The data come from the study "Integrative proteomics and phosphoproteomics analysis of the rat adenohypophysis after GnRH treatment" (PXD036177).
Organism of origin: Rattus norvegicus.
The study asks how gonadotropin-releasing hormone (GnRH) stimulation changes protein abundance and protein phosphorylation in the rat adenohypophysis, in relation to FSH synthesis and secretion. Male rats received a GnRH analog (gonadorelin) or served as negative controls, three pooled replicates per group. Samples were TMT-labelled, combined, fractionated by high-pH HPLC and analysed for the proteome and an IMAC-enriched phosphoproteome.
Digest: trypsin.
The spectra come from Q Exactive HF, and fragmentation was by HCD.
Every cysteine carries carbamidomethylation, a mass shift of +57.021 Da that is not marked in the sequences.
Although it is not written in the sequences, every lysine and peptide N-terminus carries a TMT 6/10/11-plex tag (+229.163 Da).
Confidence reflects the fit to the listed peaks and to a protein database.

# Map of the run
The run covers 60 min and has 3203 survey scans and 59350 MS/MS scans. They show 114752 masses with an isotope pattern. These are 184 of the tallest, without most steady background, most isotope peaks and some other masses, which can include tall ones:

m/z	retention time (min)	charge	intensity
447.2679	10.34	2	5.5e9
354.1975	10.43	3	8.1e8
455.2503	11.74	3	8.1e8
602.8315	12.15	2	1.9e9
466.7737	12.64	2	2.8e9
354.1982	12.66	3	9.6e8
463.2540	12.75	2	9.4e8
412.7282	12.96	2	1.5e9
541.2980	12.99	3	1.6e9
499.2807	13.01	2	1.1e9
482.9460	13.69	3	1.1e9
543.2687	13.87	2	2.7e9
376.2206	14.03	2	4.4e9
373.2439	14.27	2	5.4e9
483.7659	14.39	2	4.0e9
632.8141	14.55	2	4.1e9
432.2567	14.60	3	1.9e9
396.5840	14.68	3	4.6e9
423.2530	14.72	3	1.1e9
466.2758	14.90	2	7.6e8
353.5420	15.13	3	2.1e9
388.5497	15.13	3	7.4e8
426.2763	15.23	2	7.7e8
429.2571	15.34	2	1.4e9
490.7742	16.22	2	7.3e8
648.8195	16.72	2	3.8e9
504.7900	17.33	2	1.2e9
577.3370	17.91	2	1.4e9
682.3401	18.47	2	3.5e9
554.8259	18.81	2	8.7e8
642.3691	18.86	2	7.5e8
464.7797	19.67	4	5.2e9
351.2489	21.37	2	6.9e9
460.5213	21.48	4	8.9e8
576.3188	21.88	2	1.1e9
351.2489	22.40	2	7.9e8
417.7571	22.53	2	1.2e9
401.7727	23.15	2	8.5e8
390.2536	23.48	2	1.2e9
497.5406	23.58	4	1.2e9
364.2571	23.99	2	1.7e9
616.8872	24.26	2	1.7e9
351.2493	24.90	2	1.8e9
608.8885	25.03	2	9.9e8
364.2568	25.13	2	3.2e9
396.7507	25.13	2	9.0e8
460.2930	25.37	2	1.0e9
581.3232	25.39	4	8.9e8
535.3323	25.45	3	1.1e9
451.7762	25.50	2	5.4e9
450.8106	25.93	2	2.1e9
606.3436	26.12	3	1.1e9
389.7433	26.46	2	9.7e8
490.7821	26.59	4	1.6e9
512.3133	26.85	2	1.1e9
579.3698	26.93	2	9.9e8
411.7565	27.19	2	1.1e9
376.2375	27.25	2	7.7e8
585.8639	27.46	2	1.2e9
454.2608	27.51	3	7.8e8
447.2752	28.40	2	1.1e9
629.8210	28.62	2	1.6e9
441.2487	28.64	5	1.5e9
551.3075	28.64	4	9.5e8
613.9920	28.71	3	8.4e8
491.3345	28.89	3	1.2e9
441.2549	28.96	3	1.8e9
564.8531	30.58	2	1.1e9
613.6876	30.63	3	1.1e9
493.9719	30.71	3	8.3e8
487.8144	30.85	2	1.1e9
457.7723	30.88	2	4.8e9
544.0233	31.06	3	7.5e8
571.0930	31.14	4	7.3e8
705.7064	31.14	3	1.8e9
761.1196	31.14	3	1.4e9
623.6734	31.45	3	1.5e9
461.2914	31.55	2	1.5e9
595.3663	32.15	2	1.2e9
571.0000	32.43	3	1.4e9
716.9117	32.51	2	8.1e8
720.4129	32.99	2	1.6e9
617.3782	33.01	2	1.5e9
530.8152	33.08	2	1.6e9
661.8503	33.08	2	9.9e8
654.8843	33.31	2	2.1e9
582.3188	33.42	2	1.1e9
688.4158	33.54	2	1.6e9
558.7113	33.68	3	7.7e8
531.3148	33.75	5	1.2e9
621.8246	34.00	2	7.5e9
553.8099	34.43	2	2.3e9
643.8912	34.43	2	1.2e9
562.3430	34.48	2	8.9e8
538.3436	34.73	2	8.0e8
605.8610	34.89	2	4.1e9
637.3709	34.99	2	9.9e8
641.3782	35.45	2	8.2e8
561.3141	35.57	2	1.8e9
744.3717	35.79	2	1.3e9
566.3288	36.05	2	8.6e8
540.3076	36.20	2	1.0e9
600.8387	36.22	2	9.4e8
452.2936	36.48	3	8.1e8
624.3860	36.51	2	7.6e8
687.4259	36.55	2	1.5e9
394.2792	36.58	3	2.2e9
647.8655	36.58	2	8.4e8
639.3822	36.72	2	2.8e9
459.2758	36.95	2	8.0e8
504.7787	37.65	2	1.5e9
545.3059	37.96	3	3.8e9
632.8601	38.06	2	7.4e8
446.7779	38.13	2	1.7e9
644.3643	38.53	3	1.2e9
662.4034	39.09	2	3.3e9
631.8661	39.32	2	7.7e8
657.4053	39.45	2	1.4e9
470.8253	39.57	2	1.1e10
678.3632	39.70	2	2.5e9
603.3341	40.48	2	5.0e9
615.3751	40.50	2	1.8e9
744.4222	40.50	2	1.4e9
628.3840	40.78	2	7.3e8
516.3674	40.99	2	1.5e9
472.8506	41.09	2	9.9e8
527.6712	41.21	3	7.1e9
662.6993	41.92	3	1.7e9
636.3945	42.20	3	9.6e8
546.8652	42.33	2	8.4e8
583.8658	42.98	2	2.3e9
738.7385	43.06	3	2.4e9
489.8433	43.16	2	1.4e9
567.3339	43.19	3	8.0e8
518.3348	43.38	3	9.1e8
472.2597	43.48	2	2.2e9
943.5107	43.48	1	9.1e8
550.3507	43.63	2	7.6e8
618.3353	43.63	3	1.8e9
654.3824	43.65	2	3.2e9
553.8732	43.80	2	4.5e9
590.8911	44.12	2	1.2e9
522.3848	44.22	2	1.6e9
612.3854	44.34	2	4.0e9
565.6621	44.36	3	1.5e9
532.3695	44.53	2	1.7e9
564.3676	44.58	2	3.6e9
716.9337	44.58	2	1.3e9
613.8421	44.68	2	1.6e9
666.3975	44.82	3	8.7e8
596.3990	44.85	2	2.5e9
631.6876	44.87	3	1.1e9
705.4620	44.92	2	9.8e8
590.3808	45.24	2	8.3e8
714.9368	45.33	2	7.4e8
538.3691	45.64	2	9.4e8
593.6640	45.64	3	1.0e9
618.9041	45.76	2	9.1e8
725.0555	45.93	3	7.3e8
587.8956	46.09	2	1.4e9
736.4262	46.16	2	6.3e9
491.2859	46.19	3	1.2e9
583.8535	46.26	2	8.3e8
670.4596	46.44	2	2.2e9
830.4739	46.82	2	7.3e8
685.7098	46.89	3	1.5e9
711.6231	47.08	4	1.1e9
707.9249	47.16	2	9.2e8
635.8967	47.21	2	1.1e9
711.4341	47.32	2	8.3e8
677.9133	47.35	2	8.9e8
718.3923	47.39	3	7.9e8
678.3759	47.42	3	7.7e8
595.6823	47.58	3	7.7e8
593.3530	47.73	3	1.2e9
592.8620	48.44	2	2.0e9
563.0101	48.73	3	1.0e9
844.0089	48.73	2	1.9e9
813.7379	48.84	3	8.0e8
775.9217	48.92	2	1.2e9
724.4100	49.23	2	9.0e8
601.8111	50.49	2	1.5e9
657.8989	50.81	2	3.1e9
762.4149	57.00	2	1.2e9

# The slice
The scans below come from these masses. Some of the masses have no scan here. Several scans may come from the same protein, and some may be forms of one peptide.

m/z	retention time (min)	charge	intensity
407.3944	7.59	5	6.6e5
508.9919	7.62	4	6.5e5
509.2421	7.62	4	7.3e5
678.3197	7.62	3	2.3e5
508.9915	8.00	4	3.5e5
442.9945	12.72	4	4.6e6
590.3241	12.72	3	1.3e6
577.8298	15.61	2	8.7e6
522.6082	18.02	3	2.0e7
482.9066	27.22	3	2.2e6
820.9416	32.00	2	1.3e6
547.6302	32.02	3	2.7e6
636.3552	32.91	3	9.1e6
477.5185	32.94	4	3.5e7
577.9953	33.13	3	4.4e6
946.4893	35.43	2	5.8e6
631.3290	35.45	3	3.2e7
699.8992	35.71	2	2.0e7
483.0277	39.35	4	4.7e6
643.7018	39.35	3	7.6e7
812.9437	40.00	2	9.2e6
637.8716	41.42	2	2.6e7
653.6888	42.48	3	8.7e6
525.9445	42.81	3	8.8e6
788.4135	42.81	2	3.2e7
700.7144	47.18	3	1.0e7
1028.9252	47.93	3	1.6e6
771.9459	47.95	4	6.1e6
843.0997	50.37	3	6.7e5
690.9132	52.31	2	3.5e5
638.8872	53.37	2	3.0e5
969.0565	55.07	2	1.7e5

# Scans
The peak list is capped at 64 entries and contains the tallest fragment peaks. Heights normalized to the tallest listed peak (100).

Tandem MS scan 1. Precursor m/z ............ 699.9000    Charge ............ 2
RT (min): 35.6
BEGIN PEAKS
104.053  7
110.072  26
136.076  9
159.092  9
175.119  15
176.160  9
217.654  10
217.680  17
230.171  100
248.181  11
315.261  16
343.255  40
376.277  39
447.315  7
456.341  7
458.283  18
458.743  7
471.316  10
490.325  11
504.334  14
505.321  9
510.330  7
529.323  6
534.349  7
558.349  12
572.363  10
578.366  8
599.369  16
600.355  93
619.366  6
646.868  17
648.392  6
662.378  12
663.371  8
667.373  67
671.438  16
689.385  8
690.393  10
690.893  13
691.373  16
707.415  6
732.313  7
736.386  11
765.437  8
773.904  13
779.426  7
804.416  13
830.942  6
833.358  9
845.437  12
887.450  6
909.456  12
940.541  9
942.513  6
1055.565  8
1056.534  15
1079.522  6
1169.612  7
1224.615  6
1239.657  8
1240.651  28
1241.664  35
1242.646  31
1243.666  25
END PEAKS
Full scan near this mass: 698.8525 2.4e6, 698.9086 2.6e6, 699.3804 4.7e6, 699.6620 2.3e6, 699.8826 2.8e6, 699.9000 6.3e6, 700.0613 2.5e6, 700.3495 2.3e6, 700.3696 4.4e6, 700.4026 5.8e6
Call: LFSDETTK (98%)
Source protein: ATP-dependent RNA helicase (Ddx24, A0A8I6AFW4)
Identified fragments: 230.171 is whole tag | 315.261 is a1 | 343.255 is b1 | 376.277 is y1 | 490.325 is b2 | 578.366 is y3 | 690.393 is y4-17 | 690.893 is p-18^2 | 691.373 is p-17^2 | 707.415 is y4 | 804.416 is y5-18 | 909.456 is y6 | 1056.534 is y7

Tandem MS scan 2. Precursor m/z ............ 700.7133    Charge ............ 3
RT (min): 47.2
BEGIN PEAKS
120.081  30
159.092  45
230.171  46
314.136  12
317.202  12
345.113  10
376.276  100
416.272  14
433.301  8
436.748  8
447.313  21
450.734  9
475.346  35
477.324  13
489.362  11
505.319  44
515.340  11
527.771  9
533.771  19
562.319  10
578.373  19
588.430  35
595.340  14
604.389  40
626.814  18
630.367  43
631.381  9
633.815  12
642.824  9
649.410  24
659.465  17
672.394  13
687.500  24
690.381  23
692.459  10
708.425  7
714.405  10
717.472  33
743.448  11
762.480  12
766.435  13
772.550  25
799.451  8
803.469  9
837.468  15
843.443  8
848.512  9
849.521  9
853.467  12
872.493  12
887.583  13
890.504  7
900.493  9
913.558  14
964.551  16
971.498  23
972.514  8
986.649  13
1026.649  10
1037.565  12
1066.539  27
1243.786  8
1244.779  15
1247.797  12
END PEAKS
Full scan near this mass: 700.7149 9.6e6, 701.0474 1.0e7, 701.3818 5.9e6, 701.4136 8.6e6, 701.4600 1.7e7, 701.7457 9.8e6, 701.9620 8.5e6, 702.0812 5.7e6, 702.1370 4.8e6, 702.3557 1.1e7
Call: HLDLENN(deam)WMLVEK (60%) or HLDLEN(deam)NWMLVEK (35%)
Source protein: Adenosine kinase (Adk, Q64640)
Identified fragments under the best match: 159.092 is Imm-W | 230.171 is whole tag | 376.276 is y1 | 505.319 is y2 | 533.771 is b7^2 | 595.340 is b3 | 604.389 is y3 | 626.814 is b8^2 | 708.425 is b4 | 717.472 is y4 | 837.468 is b5 | 848.512 is y5 | 849.521 is y5 M+1 | 1066.539 is b7

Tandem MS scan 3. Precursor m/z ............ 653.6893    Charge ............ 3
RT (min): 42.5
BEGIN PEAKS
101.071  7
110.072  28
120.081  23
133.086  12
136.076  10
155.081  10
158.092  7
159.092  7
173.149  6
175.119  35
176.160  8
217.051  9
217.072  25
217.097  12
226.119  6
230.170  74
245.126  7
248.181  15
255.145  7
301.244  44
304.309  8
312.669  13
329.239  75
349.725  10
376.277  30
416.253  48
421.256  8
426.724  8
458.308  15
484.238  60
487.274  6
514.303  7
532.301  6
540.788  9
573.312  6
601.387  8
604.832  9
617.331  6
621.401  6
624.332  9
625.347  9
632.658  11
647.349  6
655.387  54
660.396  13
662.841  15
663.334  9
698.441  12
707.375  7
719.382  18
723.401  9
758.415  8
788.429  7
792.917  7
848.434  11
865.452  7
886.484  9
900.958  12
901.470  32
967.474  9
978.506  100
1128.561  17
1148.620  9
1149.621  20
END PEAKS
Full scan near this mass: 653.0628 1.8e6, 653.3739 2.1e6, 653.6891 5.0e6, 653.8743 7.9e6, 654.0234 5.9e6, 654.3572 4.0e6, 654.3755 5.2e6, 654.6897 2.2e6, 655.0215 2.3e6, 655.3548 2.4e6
Call: KEDTMTCLFLSR (99%)
Source protein: MORC family CW-type zinc finger 2 (Morc2, A0A0G2JWF7)
Identified fragments: 120.081 is Imm-F | 158.092 is y1-17 | 175.119 is y1 | 230.170 is whole tag | 245.126 is y2-17 | 416.253 is b3^2 | 532.301 is b5^2 | 662.841 is b7^2 | 719.382 is b8^2 | 792.917 is b9^2 | 1128.561 is y9

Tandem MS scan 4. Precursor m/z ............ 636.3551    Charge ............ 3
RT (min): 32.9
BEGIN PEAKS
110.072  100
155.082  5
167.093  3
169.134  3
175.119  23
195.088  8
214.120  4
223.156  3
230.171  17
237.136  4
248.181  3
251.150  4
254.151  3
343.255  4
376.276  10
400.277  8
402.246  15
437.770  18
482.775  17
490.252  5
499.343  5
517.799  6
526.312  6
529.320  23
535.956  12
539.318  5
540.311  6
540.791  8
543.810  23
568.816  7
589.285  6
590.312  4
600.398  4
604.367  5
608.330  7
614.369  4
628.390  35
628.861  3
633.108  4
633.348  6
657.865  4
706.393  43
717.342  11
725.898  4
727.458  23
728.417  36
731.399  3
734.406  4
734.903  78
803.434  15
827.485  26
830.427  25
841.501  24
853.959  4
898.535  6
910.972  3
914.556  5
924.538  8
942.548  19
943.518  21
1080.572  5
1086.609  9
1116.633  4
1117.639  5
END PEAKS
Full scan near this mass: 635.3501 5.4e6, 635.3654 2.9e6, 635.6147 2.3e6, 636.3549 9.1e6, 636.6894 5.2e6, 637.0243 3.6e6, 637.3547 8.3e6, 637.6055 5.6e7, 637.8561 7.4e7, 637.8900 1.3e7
Call: VAVNDVHLLQYNHR (99%)
Source protein: Galectin-3 (Lgals3, P08699)
Identified fragments: 110.072 is Imm-H | 175.119 is y1 | 230.171 is whole tag | 400.277 is b2 | 482.775 is b7^2 | 499.343 is b3 | 539.318 is b8^2 | 540.791 is y8^2 | 589.285 is y4 | 717.342 is y5 | 728.417 is b5 | 827.485 is b6 | 830.427 is y6 | 943.518 is y7 | 1080.572 is y8

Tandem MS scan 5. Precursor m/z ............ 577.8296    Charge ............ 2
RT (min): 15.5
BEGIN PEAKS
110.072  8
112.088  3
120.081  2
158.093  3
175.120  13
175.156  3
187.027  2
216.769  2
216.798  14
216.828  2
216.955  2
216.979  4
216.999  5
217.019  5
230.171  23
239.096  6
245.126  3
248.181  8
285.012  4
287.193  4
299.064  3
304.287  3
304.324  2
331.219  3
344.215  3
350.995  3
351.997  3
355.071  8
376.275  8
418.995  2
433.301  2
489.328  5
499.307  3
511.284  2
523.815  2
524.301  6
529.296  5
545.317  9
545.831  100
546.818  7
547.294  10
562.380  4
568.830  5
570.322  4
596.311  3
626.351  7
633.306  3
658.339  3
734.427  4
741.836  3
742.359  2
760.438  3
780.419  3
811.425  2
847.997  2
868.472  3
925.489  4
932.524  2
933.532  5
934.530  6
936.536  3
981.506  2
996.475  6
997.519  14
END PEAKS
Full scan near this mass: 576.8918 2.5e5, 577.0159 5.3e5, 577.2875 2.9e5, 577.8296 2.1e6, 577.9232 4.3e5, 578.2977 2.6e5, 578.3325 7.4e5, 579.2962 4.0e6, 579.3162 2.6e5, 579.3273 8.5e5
Call: GPAGNPGLSR (60%) or none of these (40%)
Source protein: Cullin-5 (Cul5, A0A0H2UHG3), if the peptide is right
Identified fragments: 112.088 is Imm-R-17 | 158.093 is y1-17 | 175.120 is y1 | 230.171 is whole tag | 245.126 is y2-17 | 287.193 is b1 | 568.830 is p-18^2 | 626.351 is b5 | 780.419 is b7 | 868.472 is y9

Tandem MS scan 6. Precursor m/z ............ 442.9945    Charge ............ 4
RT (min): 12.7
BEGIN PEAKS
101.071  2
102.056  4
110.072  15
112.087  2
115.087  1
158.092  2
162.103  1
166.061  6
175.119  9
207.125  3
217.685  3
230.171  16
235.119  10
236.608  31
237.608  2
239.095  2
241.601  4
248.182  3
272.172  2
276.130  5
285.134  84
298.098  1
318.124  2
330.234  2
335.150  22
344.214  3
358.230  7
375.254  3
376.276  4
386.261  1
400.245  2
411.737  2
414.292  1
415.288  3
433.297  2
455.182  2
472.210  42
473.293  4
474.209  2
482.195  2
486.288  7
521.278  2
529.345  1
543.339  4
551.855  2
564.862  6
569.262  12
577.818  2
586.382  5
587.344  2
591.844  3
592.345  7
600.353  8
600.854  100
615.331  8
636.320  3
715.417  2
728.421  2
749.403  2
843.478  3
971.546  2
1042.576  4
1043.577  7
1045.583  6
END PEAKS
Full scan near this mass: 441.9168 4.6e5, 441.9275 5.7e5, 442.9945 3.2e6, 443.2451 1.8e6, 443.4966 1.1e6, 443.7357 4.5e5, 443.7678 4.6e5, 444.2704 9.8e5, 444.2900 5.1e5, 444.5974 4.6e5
Call: QQELKDPHCR (99%)
Source protein: Catenin alpha-2 (Ctnna2, A0ABK0LFY4)
Identified fragments: 101.071 is Imm-Q | 102.056 is Imm-E | 110.072 is Imm-H | 112.087 is Imm-R-17 | 158.092 is y1-17 | 175.119 is y1 | 207.125 is internal-PH-28 | 230.171 is whole tag | 235.119 is internal-PH | 236.608 is y3^2 | 285.134 is y4^2 | 298.098 is internal-HC | 318.124 is y2-17 | 330.234 is a1 | 335.150 is y2 | 358.230 is b1 | 455.182 is y3-17 | 472.210 is y3 | 473.293 is internal-KD | 486.288 is b2 | 521.278 is y6^2 | 543.339 is b5^2 | 569.262 is y4 | 577.818 is y7^2 | 591.844 is b6-18^2 | 592.345 is b6-17^2 | 600.854 is b6^2 | 615.331 is b3 | 715.417 is internal-ELKD | 728.421 is b4

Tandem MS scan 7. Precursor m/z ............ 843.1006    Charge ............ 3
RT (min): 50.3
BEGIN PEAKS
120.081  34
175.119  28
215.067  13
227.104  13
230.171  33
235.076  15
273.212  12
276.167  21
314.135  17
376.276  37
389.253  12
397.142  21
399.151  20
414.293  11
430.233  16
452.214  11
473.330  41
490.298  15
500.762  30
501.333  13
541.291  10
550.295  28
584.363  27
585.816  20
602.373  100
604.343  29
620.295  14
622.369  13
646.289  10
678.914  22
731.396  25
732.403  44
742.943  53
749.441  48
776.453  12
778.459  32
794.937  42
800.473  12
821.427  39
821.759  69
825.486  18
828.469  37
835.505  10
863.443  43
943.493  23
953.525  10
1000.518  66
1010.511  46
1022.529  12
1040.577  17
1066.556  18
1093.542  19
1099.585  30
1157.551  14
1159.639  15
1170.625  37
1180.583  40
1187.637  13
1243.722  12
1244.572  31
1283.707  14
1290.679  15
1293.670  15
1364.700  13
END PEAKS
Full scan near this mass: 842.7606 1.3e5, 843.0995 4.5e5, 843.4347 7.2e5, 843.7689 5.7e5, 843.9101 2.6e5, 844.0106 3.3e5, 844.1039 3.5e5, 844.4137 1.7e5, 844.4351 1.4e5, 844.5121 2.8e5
Call: ALSTPEN(deam)GVALSM(ox)FMQNTLTR (99%)
Source protein: Ethylmalonyl-CoA decarboxylase (Echdc1, Q6AYG5)
Identified fragments: 120.081 is Imm-F | 175.119 is y1 | 227.104 is internal-PE | 230.171 is whole tag | 235.076 is internal-SM(ox) | 273.212 is a1 | 276.167 is y2 | 389.253 is y3 | 399.151 is internal-PEN(deam)G | 414.293 is b2 | 430.233 is internal-NTLT | 473.330 is a3 | 490.298 is y4 | 584.363 is b4-18 | 602.373 is b4 | 604.343 is y5 | 732.403 is y6 | 800.473 is a6 | 828.469 is b6 | 863.443 is y7 | 943.493 is b7 | 1000.518 is b8 | 1010.511 is y8 | 1093.542 is y9-64 | 1099.585 is b9 | 1157.551 is y9 | 1170.625 is b10 | 1180.583 is y10-64 | 1244.572 is y10 | 1283.707 is b11 | 1293.670 is y11-64 | 1364.700 is y12-64

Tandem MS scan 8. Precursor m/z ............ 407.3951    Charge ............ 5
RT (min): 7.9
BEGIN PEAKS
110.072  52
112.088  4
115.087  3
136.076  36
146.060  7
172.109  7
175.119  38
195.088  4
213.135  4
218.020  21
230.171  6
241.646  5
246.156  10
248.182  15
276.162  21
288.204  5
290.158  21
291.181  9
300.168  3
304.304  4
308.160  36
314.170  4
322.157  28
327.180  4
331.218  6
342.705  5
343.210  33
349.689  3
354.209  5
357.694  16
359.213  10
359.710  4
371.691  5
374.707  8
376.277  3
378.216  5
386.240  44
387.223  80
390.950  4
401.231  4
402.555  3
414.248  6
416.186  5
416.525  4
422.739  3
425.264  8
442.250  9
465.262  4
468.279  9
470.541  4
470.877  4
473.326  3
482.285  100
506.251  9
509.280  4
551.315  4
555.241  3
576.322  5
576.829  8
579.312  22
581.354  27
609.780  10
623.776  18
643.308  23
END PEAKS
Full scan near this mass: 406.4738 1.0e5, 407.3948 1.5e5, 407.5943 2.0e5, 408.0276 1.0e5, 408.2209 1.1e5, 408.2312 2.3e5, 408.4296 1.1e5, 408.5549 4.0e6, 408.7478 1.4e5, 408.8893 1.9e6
Call: THPHSCCHYPPSPAR (98%)
Source protein: Extracellular matrix protein 1 (Ecm1, Q62894)
Identified fragments: 110.072 is Imm-H | 112.088 is Imm-R-17 | 136.076 is Imm-Y | 172.109 is y3^2 | 175.119 is y1 | 230.171 is whole tag | 246.156 is y2 | 331.218 is b1 | 343.210 is y3 | 416.186 is b8^3 | 468.279 is b2 | 470.541 is b9^3 | 470.877 is b9^3 M+1 | 509.280 is y5-18 | 555.241 is b7^2 | 623.776 is b8^2

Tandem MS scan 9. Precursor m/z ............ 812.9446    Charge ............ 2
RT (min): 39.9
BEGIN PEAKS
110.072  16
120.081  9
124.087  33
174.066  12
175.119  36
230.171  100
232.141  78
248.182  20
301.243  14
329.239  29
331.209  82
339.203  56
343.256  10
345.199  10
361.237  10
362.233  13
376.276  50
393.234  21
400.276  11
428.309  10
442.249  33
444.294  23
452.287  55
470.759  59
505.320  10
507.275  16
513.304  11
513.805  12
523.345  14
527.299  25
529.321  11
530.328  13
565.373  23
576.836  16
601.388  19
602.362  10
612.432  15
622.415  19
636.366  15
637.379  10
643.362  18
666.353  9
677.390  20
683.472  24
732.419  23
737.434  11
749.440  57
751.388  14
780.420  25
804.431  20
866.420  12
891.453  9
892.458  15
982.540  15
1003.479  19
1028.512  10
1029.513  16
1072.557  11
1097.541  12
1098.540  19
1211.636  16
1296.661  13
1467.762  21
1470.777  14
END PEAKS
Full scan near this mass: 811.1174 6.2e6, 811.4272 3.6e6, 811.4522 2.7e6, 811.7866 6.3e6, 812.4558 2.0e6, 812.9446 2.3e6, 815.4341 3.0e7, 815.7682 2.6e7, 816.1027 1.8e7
Call: VAQDNMDVFK (99%)
Source protein: Catenin alpha-2 (Ctnna2, A0ABK0LFY4)
Identified fragments: 120.081 is Imm-F | 230.171 is whole tag | 301.243 is a1 | 329.239 is b1 | 376.276 is y1 | 400.276 is b2 | 523.345 is y2 | 622.415 is y3 | 643.362 is b4 | 737.434 is y4 | 804.431 is p-17^2 | 1003.479 is b7 | 1097.541 is y7 | 1296.661 is y9

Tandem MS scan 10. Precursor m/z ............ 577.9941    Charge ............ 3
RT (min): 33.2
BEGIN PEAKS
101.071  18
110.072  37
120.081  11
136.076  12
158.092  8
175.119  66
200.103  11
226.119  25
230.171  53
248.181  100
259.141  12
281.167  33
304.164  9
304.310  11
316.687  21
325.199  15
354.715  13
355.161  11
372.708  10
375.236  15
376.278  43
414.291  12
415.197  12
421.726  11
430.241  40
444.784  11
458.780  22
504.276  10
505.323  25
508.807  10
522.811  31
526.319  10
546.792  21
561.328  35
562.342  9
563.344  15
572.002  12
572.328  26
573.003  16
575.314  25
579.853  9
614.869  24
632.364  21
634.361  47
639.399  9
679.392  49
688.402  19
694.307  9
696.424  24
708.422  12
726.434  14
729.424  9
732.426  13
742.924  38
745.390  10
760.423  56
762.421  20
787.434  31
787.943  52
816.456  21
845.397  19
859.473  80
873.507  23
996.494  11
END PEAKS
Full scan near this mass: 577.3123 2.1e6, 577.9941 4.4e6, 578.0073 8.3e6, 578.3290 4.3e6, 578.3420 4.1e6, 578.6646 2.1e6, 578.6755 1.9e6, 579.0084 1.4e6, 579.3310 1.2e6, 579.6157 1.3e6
Call: AIM(ox)AQLPQEEK (99%)
Source protein: Catenin alpha-2 (Ctnna2, A0ABK0LFY4)
Identified fragments: 101.071 is Imm-Q | 230.171 is whole tag | 355.161 is internal-PQE | 372.708 is y4-18^2 | 376.278 is y1 | 414.291 is b2 | 421.726 is y5-17^2 | 430.241 is y5^2 | 505.323 is y2 | 561.328 is b3 | 632.364 is b4 | 634.361 is y3 | 696.424 is b5-64 | 732.426 is a5 | 745.390 is y4-17 | 760.423 is b5 | 762.421 is y4 | 859.473 is y5 | 873.507 is b6

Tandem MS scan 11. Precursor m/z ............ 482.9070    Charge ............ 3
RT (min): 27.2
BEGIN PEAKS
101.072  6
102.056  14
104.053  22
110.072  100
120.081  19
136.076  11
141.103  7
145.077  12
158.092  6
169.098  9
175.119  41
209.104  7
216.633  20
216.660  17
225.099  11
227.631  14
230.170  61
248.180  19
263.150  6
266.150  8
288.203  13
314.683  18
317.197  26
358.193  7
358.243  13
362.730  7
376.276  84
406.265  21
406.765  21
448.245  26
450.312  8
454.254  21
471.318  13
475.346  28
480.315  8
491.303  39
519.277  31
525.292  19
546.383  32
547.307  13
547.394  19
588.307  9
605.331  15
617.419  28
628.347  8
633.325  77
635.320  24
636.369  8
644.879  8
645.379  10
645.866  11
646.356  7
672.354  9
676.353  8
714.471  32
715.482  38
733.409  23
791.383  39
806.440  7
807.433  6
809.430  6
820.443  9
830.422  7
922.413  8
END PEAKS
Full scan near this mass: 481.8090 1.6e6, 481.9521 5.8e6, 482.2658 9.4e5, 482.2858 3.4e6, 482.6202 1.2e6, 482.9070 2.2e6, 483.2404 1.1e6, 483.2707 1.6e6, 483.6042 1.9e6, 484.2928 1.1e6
Call: MSVEDMAHAAR (99%)
Source protein: Up-regulator of cell proliferation (Urgcp, A0A8I6AE57)
Identified fragments: 102.056 is Imm-E | 104.053 is Imm-M | 110.072 is Imm-H | 158.092 is y1-17 | 175.119 is y1 | 227.631 is y4^2 | 230.170 is whole tag | 263.150 is y5^2 | 317.197 is y3 | 448.245 is b2 | 454.254 is y4 | 525.292 is y5 | 547.307 is b3 | 676.353 is b4 | 791.383 is b5 | 922.413 is b6
Probably co-isolated: SMANPPAAVK [z=3] - 376.276 is y1 | 475.346 is y2 | 546.383 is y3 | 617.419 is y4 | 633.325 is b4 | 714.471 is y5

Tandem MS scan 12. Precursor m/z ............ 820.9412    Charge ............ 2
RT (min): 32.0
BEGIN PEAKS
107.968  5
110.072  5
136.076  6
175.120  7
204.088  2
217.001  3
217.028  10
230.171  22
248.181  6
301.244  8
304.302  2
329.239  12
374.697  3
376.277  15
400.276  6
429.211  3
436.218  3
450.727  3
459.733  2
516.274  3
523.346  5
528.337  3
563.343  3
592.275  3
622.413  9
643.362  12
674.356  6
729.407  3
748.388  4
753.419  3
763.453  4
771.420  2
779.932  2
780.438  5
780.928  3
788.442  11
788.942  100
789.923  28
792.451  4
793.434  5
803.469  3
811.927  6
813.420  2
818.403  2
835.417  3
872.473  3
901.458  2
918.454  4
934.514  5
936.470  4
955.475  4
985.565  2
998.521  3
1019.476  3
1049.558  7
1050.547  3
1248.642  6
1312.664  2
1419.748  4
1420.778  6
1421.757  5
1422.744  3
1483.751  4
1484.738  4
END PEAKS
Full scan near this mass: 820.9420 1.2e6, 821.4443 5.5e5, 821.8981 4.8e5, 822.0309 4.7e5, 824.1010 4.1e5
Compared with scan 9, the neutral mass is about 15.99 Da heavier. The peaks in common include that scan's b1, b2, b4, y1, y2 and y3. Moved by the same mass: that scan's b7 to 1019.476, y9 to 1312.664.
Call: VAQDNM(ox)DVFK (99%)
Source protein: Catenin alpha-2 (Ctnna2, A0ABK0LFY4)
Identified fragments: 230.171 is whole tag | 301.244 is a1 | 329.239 is b1 | 376.277 is y1 | 400.276 is b2 | 523.346 is y2 | 528.337 is b3 | 622.413 is y3 | 643.362 is b4 | 788.942 is p-64^2 | 811.927 is p-18^2 | 955.475 is b7-64 | 998.521 is y6 | 1019.476 is b7 | 1248.642 is y9-64 | 1312.664 is y9

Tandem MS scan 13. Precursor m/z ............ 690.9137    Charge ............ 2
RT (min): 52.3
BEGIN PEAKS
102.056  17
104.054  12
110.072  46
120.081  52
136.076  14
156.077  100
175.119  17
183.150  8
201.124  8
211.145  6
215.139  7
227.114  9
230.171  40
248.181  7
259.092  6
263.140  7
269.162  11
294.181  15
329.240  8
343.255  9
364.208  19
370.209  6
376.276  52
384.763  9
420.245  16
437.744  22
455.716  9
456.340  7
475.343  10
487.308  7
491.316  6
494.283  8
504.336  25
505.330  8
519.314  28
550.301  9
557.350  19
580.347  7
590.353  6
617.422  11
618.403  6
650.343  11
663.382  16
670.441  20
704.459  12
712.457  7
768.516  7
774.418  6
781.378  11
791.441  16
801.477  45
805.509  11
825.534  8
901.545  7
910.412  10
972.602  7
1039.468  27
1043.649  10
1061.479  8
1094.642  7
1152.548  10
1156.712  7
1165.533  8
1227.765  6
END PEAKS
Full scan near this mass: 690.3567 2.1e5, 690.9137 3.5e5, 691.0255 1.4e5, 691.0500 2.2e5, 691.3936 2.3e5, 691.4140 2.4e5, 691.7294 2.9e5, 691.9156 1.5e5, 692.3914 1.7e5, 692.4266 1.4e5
Call: VLDIMPLTLH (99%)
Source protein: ATP-dependent RNA helicase (Ddx24, A0A8I6AFW4)
Identified fragments: 104.054 is Imm-M | 110.072 is Imm-H | 156.077 is y1 | 230.171 is whole tag | 269.162 is y2 | 329.240 is b1 | 370.209 is y3 | 557.350 is b3 | 580.347 is y5 | 670.441 is b4 | 801.477 is b5 | 1094.642 is b8-18

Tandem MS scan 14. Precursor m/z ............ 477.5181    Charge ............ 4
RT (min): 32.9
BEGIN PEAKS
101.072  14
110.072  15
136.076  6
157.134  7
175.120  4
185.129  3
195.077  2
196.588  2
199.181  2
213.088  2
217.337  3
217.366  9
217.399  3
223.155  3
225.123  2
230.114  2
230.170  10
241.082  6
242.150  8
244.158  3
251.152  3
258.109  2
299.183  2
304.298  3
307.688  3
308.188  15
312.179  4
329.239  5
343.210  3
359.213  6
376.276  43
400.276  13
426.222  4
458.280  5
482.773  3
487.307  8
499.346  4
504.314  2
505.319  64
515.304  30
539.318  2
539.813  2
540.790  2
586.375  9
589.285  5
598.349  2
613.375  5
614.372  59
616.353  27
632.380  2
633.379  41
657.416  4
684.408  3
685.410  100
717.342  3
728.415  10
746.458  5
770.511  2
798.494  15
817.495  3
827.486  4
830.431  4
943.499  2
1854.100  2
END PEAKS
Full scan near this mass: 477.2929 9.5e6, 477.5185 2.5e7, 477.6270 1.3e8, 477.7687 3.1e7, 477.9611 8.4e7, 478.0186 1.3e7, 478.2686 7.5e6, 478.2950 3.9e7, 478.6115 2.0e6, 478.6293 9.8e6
Same neutral mass as scan 4, at another charge and at about the same time. Shared peaks include scan 4's b7^2, b8^2, y1, y4, y5, y6, y7 and y8^2.
Call: VAVNDVHLLQYNHR (85%) or none of these (15%)
Source protein: Galectin-3 (Lgals3, P08699)
Identified fragments: 101.072 is Imm-Q | 110.072 is Imm-H | 136.076 is Imm-Y | 175.120 is y1 | 230.170 is whole tag | 312.179 is y2 | 329.239 is b1 | 400.276 is b2 | 426.222 is y3 | 482.773 is b7^2 | 499.346 is b3 | 539.318 is b8^2 | 540.790 is y8^2 | 589.285 is y4 | 717.342 is y5 | 728.415 is b5 | 827.486 is b6 | 830.431 is y6 | 943.499 is y7
Probably co-isolated: EVGVALQEK [z=3] - 376.276 is y1 | 458.280 is b2 | 505.319 is y2 | 515.304 is b3 | 614.372 is b4 | 633.379 is y3 | 685.410 is b5 | 746.458 is y4 | 798.494 is b6 | 817.495 is y5

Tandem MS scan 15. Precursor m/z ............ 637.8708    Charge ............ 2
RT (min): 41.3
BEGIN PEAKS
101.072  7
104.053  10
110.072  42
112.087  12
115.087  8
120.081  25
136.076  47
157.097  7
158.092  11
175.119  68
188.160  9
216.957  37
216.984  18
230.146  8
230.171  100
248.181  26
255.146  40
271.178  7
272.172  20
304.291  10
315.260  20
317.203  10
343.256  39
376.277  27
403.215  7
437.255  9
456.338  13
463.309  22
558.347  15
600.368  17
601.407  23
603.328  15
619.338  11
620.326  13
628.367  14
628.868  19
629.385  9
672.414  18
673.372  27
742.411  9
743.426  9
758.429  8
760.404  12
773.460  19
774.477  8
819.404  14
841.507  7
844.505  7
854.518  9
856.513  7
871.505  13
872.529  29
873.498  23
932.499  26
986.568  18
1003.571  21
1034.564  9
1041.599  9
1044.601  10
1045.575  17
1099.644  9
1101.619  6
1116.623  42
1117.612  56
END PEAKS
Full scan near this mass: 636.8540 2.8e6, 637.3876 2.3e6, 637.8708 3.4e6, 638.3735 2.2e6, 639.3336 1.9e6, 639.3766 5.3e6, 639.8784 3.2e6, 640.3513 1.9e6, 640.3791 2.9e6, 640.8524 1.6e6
Call: LLSETVMPR (99%)
Source protein: Catenin alpha-2 (Ctnna2, A0ABK0LFY4)
Identified fragments: 104.053 is Imm-M | 112.087 is Imm-R-17 | 158.092 is y1-17 | 175.119 is y1 | 230.171 is whole tag | 255.146 is y2-17 | 272.172 is y2 | 315.260 is a1 | 343.256 is b1 | 403.215 is y3 | 456.338 is b2 | 603.328 is y5 | 628.868 is p-18^2 | 672.414 is b4 | 773.460 is b5 | 819.404 is y7 | 854.518 is b6-18 | 872.529 is b6 | 1003.571 is b7

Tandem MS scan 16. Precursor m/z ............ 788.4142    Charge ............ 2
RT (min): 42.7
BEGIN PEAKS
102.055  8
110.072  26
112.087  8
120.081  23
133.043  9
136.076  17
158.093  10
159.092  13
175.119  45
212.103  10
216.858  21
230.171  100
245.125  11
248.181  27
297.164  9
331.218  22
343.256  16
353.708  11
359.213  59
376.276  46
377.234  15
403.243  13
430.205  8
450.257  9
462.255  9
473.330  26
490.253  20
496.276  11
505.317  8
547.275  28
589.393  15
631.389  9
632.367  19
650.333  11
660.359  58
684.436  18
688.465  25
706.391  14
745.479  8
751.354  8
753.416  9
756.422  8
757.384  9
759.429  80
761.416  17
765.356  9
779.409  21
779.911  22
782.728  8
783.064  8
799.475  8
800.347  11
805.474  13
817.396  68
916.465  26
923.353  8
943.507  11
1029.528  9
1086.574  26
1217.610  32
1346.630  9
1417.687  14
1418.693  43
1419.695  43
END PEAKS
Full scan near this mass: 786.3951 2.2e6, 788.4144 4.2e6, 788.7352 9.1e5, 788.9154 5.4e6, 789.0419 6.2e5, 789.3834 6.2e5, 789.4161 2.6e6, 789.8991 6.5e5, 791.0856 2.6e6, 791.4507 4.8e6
Call: EMGIVPSWGGASR (99%)
Source protein: Ethylmalonyl-CoA decarboxylase (Echdc1, Q6AYG5)
Identified fragments: 102.055 is Imm-E | 112.087 is Imm-R-17 | 158.093 is y1-17 | 159.092 is Imm-W | 175.119 is y1 | 230.171 is whole tag | 245.125 is y2-17 | 331.218 is a1 | 359.213 is b1 | 430.205 is y5-17 | 462.255 is a2 | 490.253 is b2 | 547.275 is b3 | 632.367 is a4 | 660.359 is b4 | 759.429 is b5 | 779.409 is p-18^2 | 779.911 is p-18^2 M+1 | 817.396 is y8 | 916.465 is y9 | 943.507 is b7 | 1086.574 is y11 | 1217.610 is y12

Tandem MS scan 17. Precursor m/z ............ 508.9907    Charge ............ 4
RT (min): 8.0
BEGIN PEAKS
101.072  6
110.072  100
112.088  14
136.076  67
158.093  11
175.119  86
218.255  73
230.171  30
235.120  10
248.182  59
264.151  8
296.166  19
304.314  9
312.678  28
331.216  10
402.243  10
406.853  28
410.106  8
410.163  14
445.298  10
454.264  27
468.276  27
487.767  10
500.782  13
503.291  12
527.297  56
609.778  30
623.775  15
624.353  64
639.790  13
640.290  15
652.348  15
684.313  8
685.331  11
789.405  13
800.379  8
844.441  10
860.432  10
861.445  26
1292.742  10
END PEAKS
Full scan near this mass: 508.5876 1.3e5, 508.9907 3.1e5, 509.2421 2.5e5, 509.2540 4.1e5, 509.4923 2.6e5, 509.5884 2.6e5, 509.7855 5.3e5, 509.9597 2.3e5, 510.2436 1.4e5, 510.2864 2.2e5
Same neutral mass as scan 8, in a different charge state and at about the same time. Recurring here: that scan's b1, b2, b8^2 and y1.
Call: THPHSCCHYPPSPAR (90%)
Source protein: Extracellular matrix protein 1 (Ecm1, Q62894)
Identified fragments: 110.072 is Imm-H | 112.088 is Imm-R-17 | 136.076 is Imm-Y | 158.093 is y1-17 | 175.119 is y1 | 230.171 is whole tag | 235.120 is internal-HP | 264.151 is y5^2 | 312.678 is y6^2 | 331.216 is b1 | 468.276 is b2 | 527.297 is y5 | 623.775 is b8^2 | 624.353 is y6

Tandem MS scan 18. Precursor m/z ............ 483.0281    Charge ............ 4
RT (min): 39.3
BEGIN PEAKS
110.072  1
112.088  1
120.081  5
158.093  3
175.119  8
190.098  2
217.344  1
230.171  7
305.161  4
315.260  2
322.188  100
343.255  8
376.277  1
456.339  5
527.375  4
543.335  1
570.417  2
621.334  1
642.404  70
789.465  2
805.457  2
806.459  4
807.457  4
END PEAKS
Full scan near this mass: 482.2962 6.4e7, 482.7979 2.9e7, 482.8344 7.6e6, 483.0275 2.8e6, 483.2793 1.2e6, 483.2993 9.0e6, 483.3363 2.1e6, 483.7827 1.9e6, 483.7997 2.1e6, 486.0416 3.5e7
Call: IAEQVEIFHQEK (90%)
Source protein: Catenin alpha-2 (Ctnna2, A0ABK0LFY4)
Identified fragments: 110.072 is Imm-H | 120.081 is Imm-F | 230.171 is whole tag | 315.260 is a1 | 343.255 is b1 | 376.277 is y1 | 543.335 is b3 | 621.334 is y8-17^2

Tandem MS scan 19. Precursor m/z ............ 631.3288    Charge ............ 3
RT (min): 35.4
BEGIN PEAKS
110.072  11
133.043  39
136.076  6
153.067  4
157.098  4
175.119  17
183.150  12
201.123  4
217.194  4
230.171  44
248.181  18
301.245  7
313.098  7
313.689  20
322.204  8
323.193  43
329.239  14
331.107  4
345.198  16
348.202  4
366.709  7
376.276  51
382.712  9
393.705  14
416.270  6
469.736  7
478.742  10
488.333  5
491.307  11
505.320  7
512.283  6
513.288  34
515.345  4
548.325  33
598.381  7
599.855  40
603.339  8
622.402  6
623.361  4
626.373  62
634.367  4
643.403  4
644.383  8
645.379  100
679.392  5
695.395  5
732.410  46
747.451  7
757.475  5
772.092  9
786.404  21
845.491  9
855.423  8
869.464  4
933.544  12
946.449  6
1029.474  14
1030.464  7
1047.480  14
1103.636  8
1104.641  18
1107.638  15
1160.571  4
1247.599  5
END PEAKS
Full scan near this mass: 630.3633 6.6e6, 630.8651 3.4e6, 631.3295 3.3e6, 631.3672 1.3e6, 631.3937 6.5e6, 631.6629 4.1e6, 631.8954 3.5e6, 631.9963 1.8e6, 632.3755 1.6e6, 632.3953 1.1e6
Call: DPALCCTLSPGDK (99%)
Source protein: Extracellular matrix protein 1 (Ecm1, Q62894)
Identified fragments: 133.043 is Imm-C(cam) | 201.123 is internal-LS | 230.171 is whole tag | 323.193 is y4^2 | 345.198 is b1 | 366.709 is y5^2 | 376.276 is y1 | 491.307 is y2 | 513.288 is b3 | 548.325 is y3 | 598.381 is a4 | 626.373 is b4 | 645.379 is y4 | 732.410 is y5 | 786.404 is b5 | 845.491 is y6 | 1029.474 is b7-18 | 1047.480 is b7 | 1160.571 is b8 | 1247.599 is b9

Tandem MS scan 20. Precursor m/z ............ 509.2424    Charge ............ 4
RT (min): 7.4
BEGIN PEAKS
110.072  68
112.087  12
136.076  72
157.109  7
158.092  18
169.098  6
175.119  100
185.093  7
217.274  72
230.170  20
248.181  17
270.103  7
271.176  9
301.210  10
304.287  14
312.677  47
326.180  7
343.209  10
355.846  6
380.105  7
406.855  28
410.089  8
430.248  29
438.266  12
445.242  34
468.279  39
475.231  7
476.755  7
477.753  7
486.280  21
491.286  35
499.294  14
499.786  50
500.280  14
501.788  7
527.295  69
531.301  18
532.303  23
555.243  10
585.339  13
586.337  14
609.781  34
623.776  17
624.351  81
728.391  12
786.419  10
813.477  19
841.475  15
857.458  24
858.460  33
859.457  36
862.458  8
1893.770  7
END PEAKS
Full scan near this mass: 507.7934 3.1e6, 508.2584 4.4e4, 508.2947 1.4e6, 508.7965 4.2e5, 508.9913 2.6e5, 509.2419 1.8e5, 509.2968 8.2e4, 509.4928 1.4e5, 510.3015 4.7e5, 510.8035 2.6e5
Call: THPHSCCHYPPSPAR with an M+1 precursor (99%)
Source protein: Extracellular matrix protein 1 (Ecm1, Q62894)
Identified fragments: 110.072 is Imm-H | 112.087 is Imm-R-17 | 136.076 is Imm-Y | 157.109 is y1-18 | 158.092 is y1-17 | 169.098 is internal-PA | 175.119 is y1 | 185.093 is internal-PS | 230.170 is whole tag | 312.677 is y6^2 | 326.180 is y3-17 | 343.209 is y3 | 430.248 is y4 | 468.279 is b2 | 475.231 is b6^2 | 527.295 is y5 | 555.243 is b7^2 | 623.776 is b8^2 | 624.351 is y6

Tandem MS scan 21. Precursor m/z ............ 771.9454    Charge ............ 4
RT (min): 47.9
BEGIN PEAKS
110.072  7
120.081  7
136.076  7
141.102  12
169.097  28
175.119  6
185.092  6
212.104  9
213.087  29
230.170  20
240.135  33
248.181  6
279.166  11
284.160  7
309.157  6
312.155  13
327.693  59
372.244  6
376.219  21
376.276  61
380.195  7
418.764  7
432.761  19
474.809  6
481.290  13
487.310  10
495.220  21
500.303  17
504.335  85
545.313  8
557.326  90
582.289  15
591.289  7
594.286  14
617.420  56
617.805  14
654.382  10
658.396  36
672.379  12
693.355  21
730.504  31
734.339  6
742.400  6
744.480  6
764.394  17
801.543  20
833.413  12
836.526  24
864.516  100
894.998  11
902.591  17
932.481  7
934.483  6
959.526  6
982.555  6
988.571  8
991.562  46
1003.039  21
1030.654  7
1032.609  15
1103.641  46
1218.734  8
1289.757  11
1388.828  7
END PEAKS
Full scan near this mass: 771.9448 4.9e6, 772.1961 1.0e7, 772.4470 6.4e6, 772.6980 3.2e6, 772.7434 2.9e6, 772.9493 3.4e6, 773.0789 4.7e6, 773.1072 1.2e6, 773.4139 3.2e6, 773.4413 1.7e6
Call: AAQGPPLPAAPPNADVVASTQTALLQK (99%)
Source protein: Mammary tumor virus receptor 2, isoform CRA_a (Znrd2, A6HZ96)
Identified fragments: 141.102 is internal-PA-28 | 169.097 is internal-PA | 212.104 is internal-PN | 230.170 is whole tag | 240.135 is internal-PAA | 309.157 is internal-PPN | 372.244 is b2 | 376.276 is y1 | 380.195 is internal-QGPP | 487.310 is y2-17 | 495.220 is internal-PPNAD | 500.303 is b3 | 504.335 is y2 | 557.326 is b4 | 594.286 is internal-PPNADV | 617.420 is y3 | 654.382 is b5 | 730.504 is y4 | 801.543 is y5 | 836.526 is a7 | 864.516 is b7 | 902.591 is y6 | 982.555 is y17-18^2 | 991.562 is y17^2 | 1030.654 is y7 | 1032.609 is b9 | 1103.641 is b10 | 1218.734 is y9 | 1289.757 is y10 | 1388.828 is y11

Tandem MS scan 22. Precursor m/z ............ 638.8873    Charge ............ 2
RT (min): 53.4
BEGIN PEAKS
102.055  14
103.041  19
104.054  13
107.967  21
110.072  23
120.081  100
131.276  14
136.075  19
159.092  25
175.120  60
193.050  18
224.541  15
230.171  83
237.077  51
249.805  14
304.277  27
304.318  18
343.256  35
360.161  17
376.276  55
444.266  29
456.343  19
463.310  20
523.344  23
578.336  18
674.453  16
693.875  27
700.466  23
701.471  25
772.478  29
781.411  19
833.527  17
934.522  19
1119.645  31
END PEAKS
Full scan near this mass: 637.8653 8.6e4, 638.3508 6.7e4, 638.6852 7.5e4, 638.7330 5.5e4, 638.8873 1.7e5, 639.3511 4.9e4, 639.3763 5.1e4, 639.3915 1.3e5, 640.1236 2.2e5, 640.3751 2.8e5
Call: none found

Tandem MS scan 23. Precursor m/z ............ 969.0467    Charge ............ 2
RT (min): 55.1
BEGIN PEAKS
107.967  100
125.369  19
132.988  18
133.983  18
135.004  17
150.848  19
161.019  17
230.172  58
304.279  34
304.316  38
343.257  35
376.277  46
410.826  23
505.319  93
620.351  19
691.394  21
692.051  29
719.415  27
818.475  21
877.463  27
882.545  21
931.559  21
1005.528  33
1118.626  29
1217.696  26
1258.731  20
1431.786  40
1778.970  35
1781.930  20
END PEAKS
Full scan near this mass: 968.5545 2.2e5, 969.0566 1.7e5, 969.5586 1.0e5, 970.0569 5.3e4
Call: not identified

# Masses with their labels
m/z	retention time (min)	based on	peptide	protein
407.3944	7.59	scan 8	THPHSCCHYPPSPAR	Ecm1
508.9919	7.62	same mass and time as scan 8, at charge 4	THPHSCCHYPPSPAR	Ecm1
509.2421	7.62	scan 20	THPHSCCHYPPSPAR with an M+1 precursor	Ecm1
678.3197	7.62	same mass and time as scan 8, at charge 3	THPHSCCHYPPSPAR	Ecm1
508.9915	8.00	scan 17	THPHSCCHYPPSPAR	Ecm1
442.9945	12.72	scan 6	QQELKDPHCR	Ctnna2
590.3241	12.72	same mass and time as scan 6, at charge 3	QQELKDPHCR	Ctnna2
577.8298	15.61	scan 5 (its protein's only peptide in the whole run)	GPAGNPGLSR (uncertain)	Cul5, if the peptide is right (rests on one peptide)
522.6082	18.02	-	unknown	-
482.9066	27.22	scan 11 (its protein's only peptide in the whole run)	MSVEDMAHAAR	Urgcp (rests on one peptide)
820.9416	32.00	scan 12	VAQDNM(ox)DVFK	Ctnna2
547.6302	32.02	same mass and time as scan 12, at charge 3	VAQDNM(ox)DVFK	Ctnna2
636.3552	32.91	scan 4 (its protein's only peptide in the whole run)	VAVNDVHLLQYNHR	Lgals3 (rests on one peptide)
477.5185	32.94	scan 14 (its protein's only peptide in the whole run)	VAVNDVHLLQYNHR	Lgals3 (rests on one peptide)
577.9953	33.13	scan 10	AIM(ox)AQLPQEEK	Ctnna2
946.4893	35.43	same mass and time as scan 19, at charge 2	DPALCCTLSPGDK	Ecm1
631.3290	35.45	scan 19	DPALCCTLSPGDK	Ecm1
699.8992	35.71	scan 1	LFSDETTK	Ddx24
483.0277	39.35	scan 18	IAEQVEIFHQEK	Ctnna2
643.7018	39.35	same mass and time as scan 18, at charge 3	IAEQVEIFHQEK	Ctnna2
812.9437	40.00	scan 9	VAQDNMDVFK	Ctnna2
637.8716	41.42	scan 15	LLSETVMPR	Ctnna2
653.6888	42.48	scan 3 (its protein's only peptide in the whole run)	KEDTMTCLFLSR	Morc2 (rests on one peptide)
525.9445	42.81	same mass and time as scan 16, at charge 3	EMGIVPSWGGASR	Echdc1
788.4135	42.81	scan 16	EMGIVPSWGGASR	Echdc1
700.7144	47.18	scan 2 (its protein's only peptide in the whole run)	HLDLENN(deam)WMLVEK (site uncertain)	Adk (rests on one peptide)
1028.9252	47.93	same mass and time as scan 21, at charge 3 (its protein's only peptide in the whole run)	AAQGPPLPAAPPNADVVASTQTALLQK	Znrd2 (rests on one peptide)
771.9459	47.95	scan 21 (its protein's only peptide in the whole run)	AAQGPPLPAAPPNADVVASTQTALLQK	Znrd2 (rests on one peptide)
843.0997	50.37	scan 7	ALSTPEN(deam)GVALSM(ox)FMQNTLTR	Echdc1
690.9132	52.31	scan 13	VLDIMPLTLH	Ddx24
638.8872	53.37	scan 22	unknown	-
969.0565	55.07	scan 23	unknown	-

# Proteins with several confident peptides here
- Scans 1 and 13: 2 peptides of ATP-dependent RNA helicase (Ddx24, A0A8I6AFW4). These scans cover residues 94-101 and 632-641 of its 880 residues.
- Scans 6, 9, 10, 12, 15 and 18: 5 peptides of Catenin alpha-2 (Ctnna2, A0ABK0LFY4). These scans cover residues 207-216, 490-499, 589-597, 683-693 and 696-707 of its 966 residues.
- Scans 7 and 16: 2 peptides of Ethylmalonyl-CoA decarboxylase (Echdc1, Q6AYG5). These scans cover residues 114-134 and 178-190 of its 299 residues.
- Scans 8, 17, 19 and 20: 2 peptides of Extracellular matrix protein 1 (Ecm1, Q62894). These scans cover residues 400-414 and 504-516 of its 562 residues.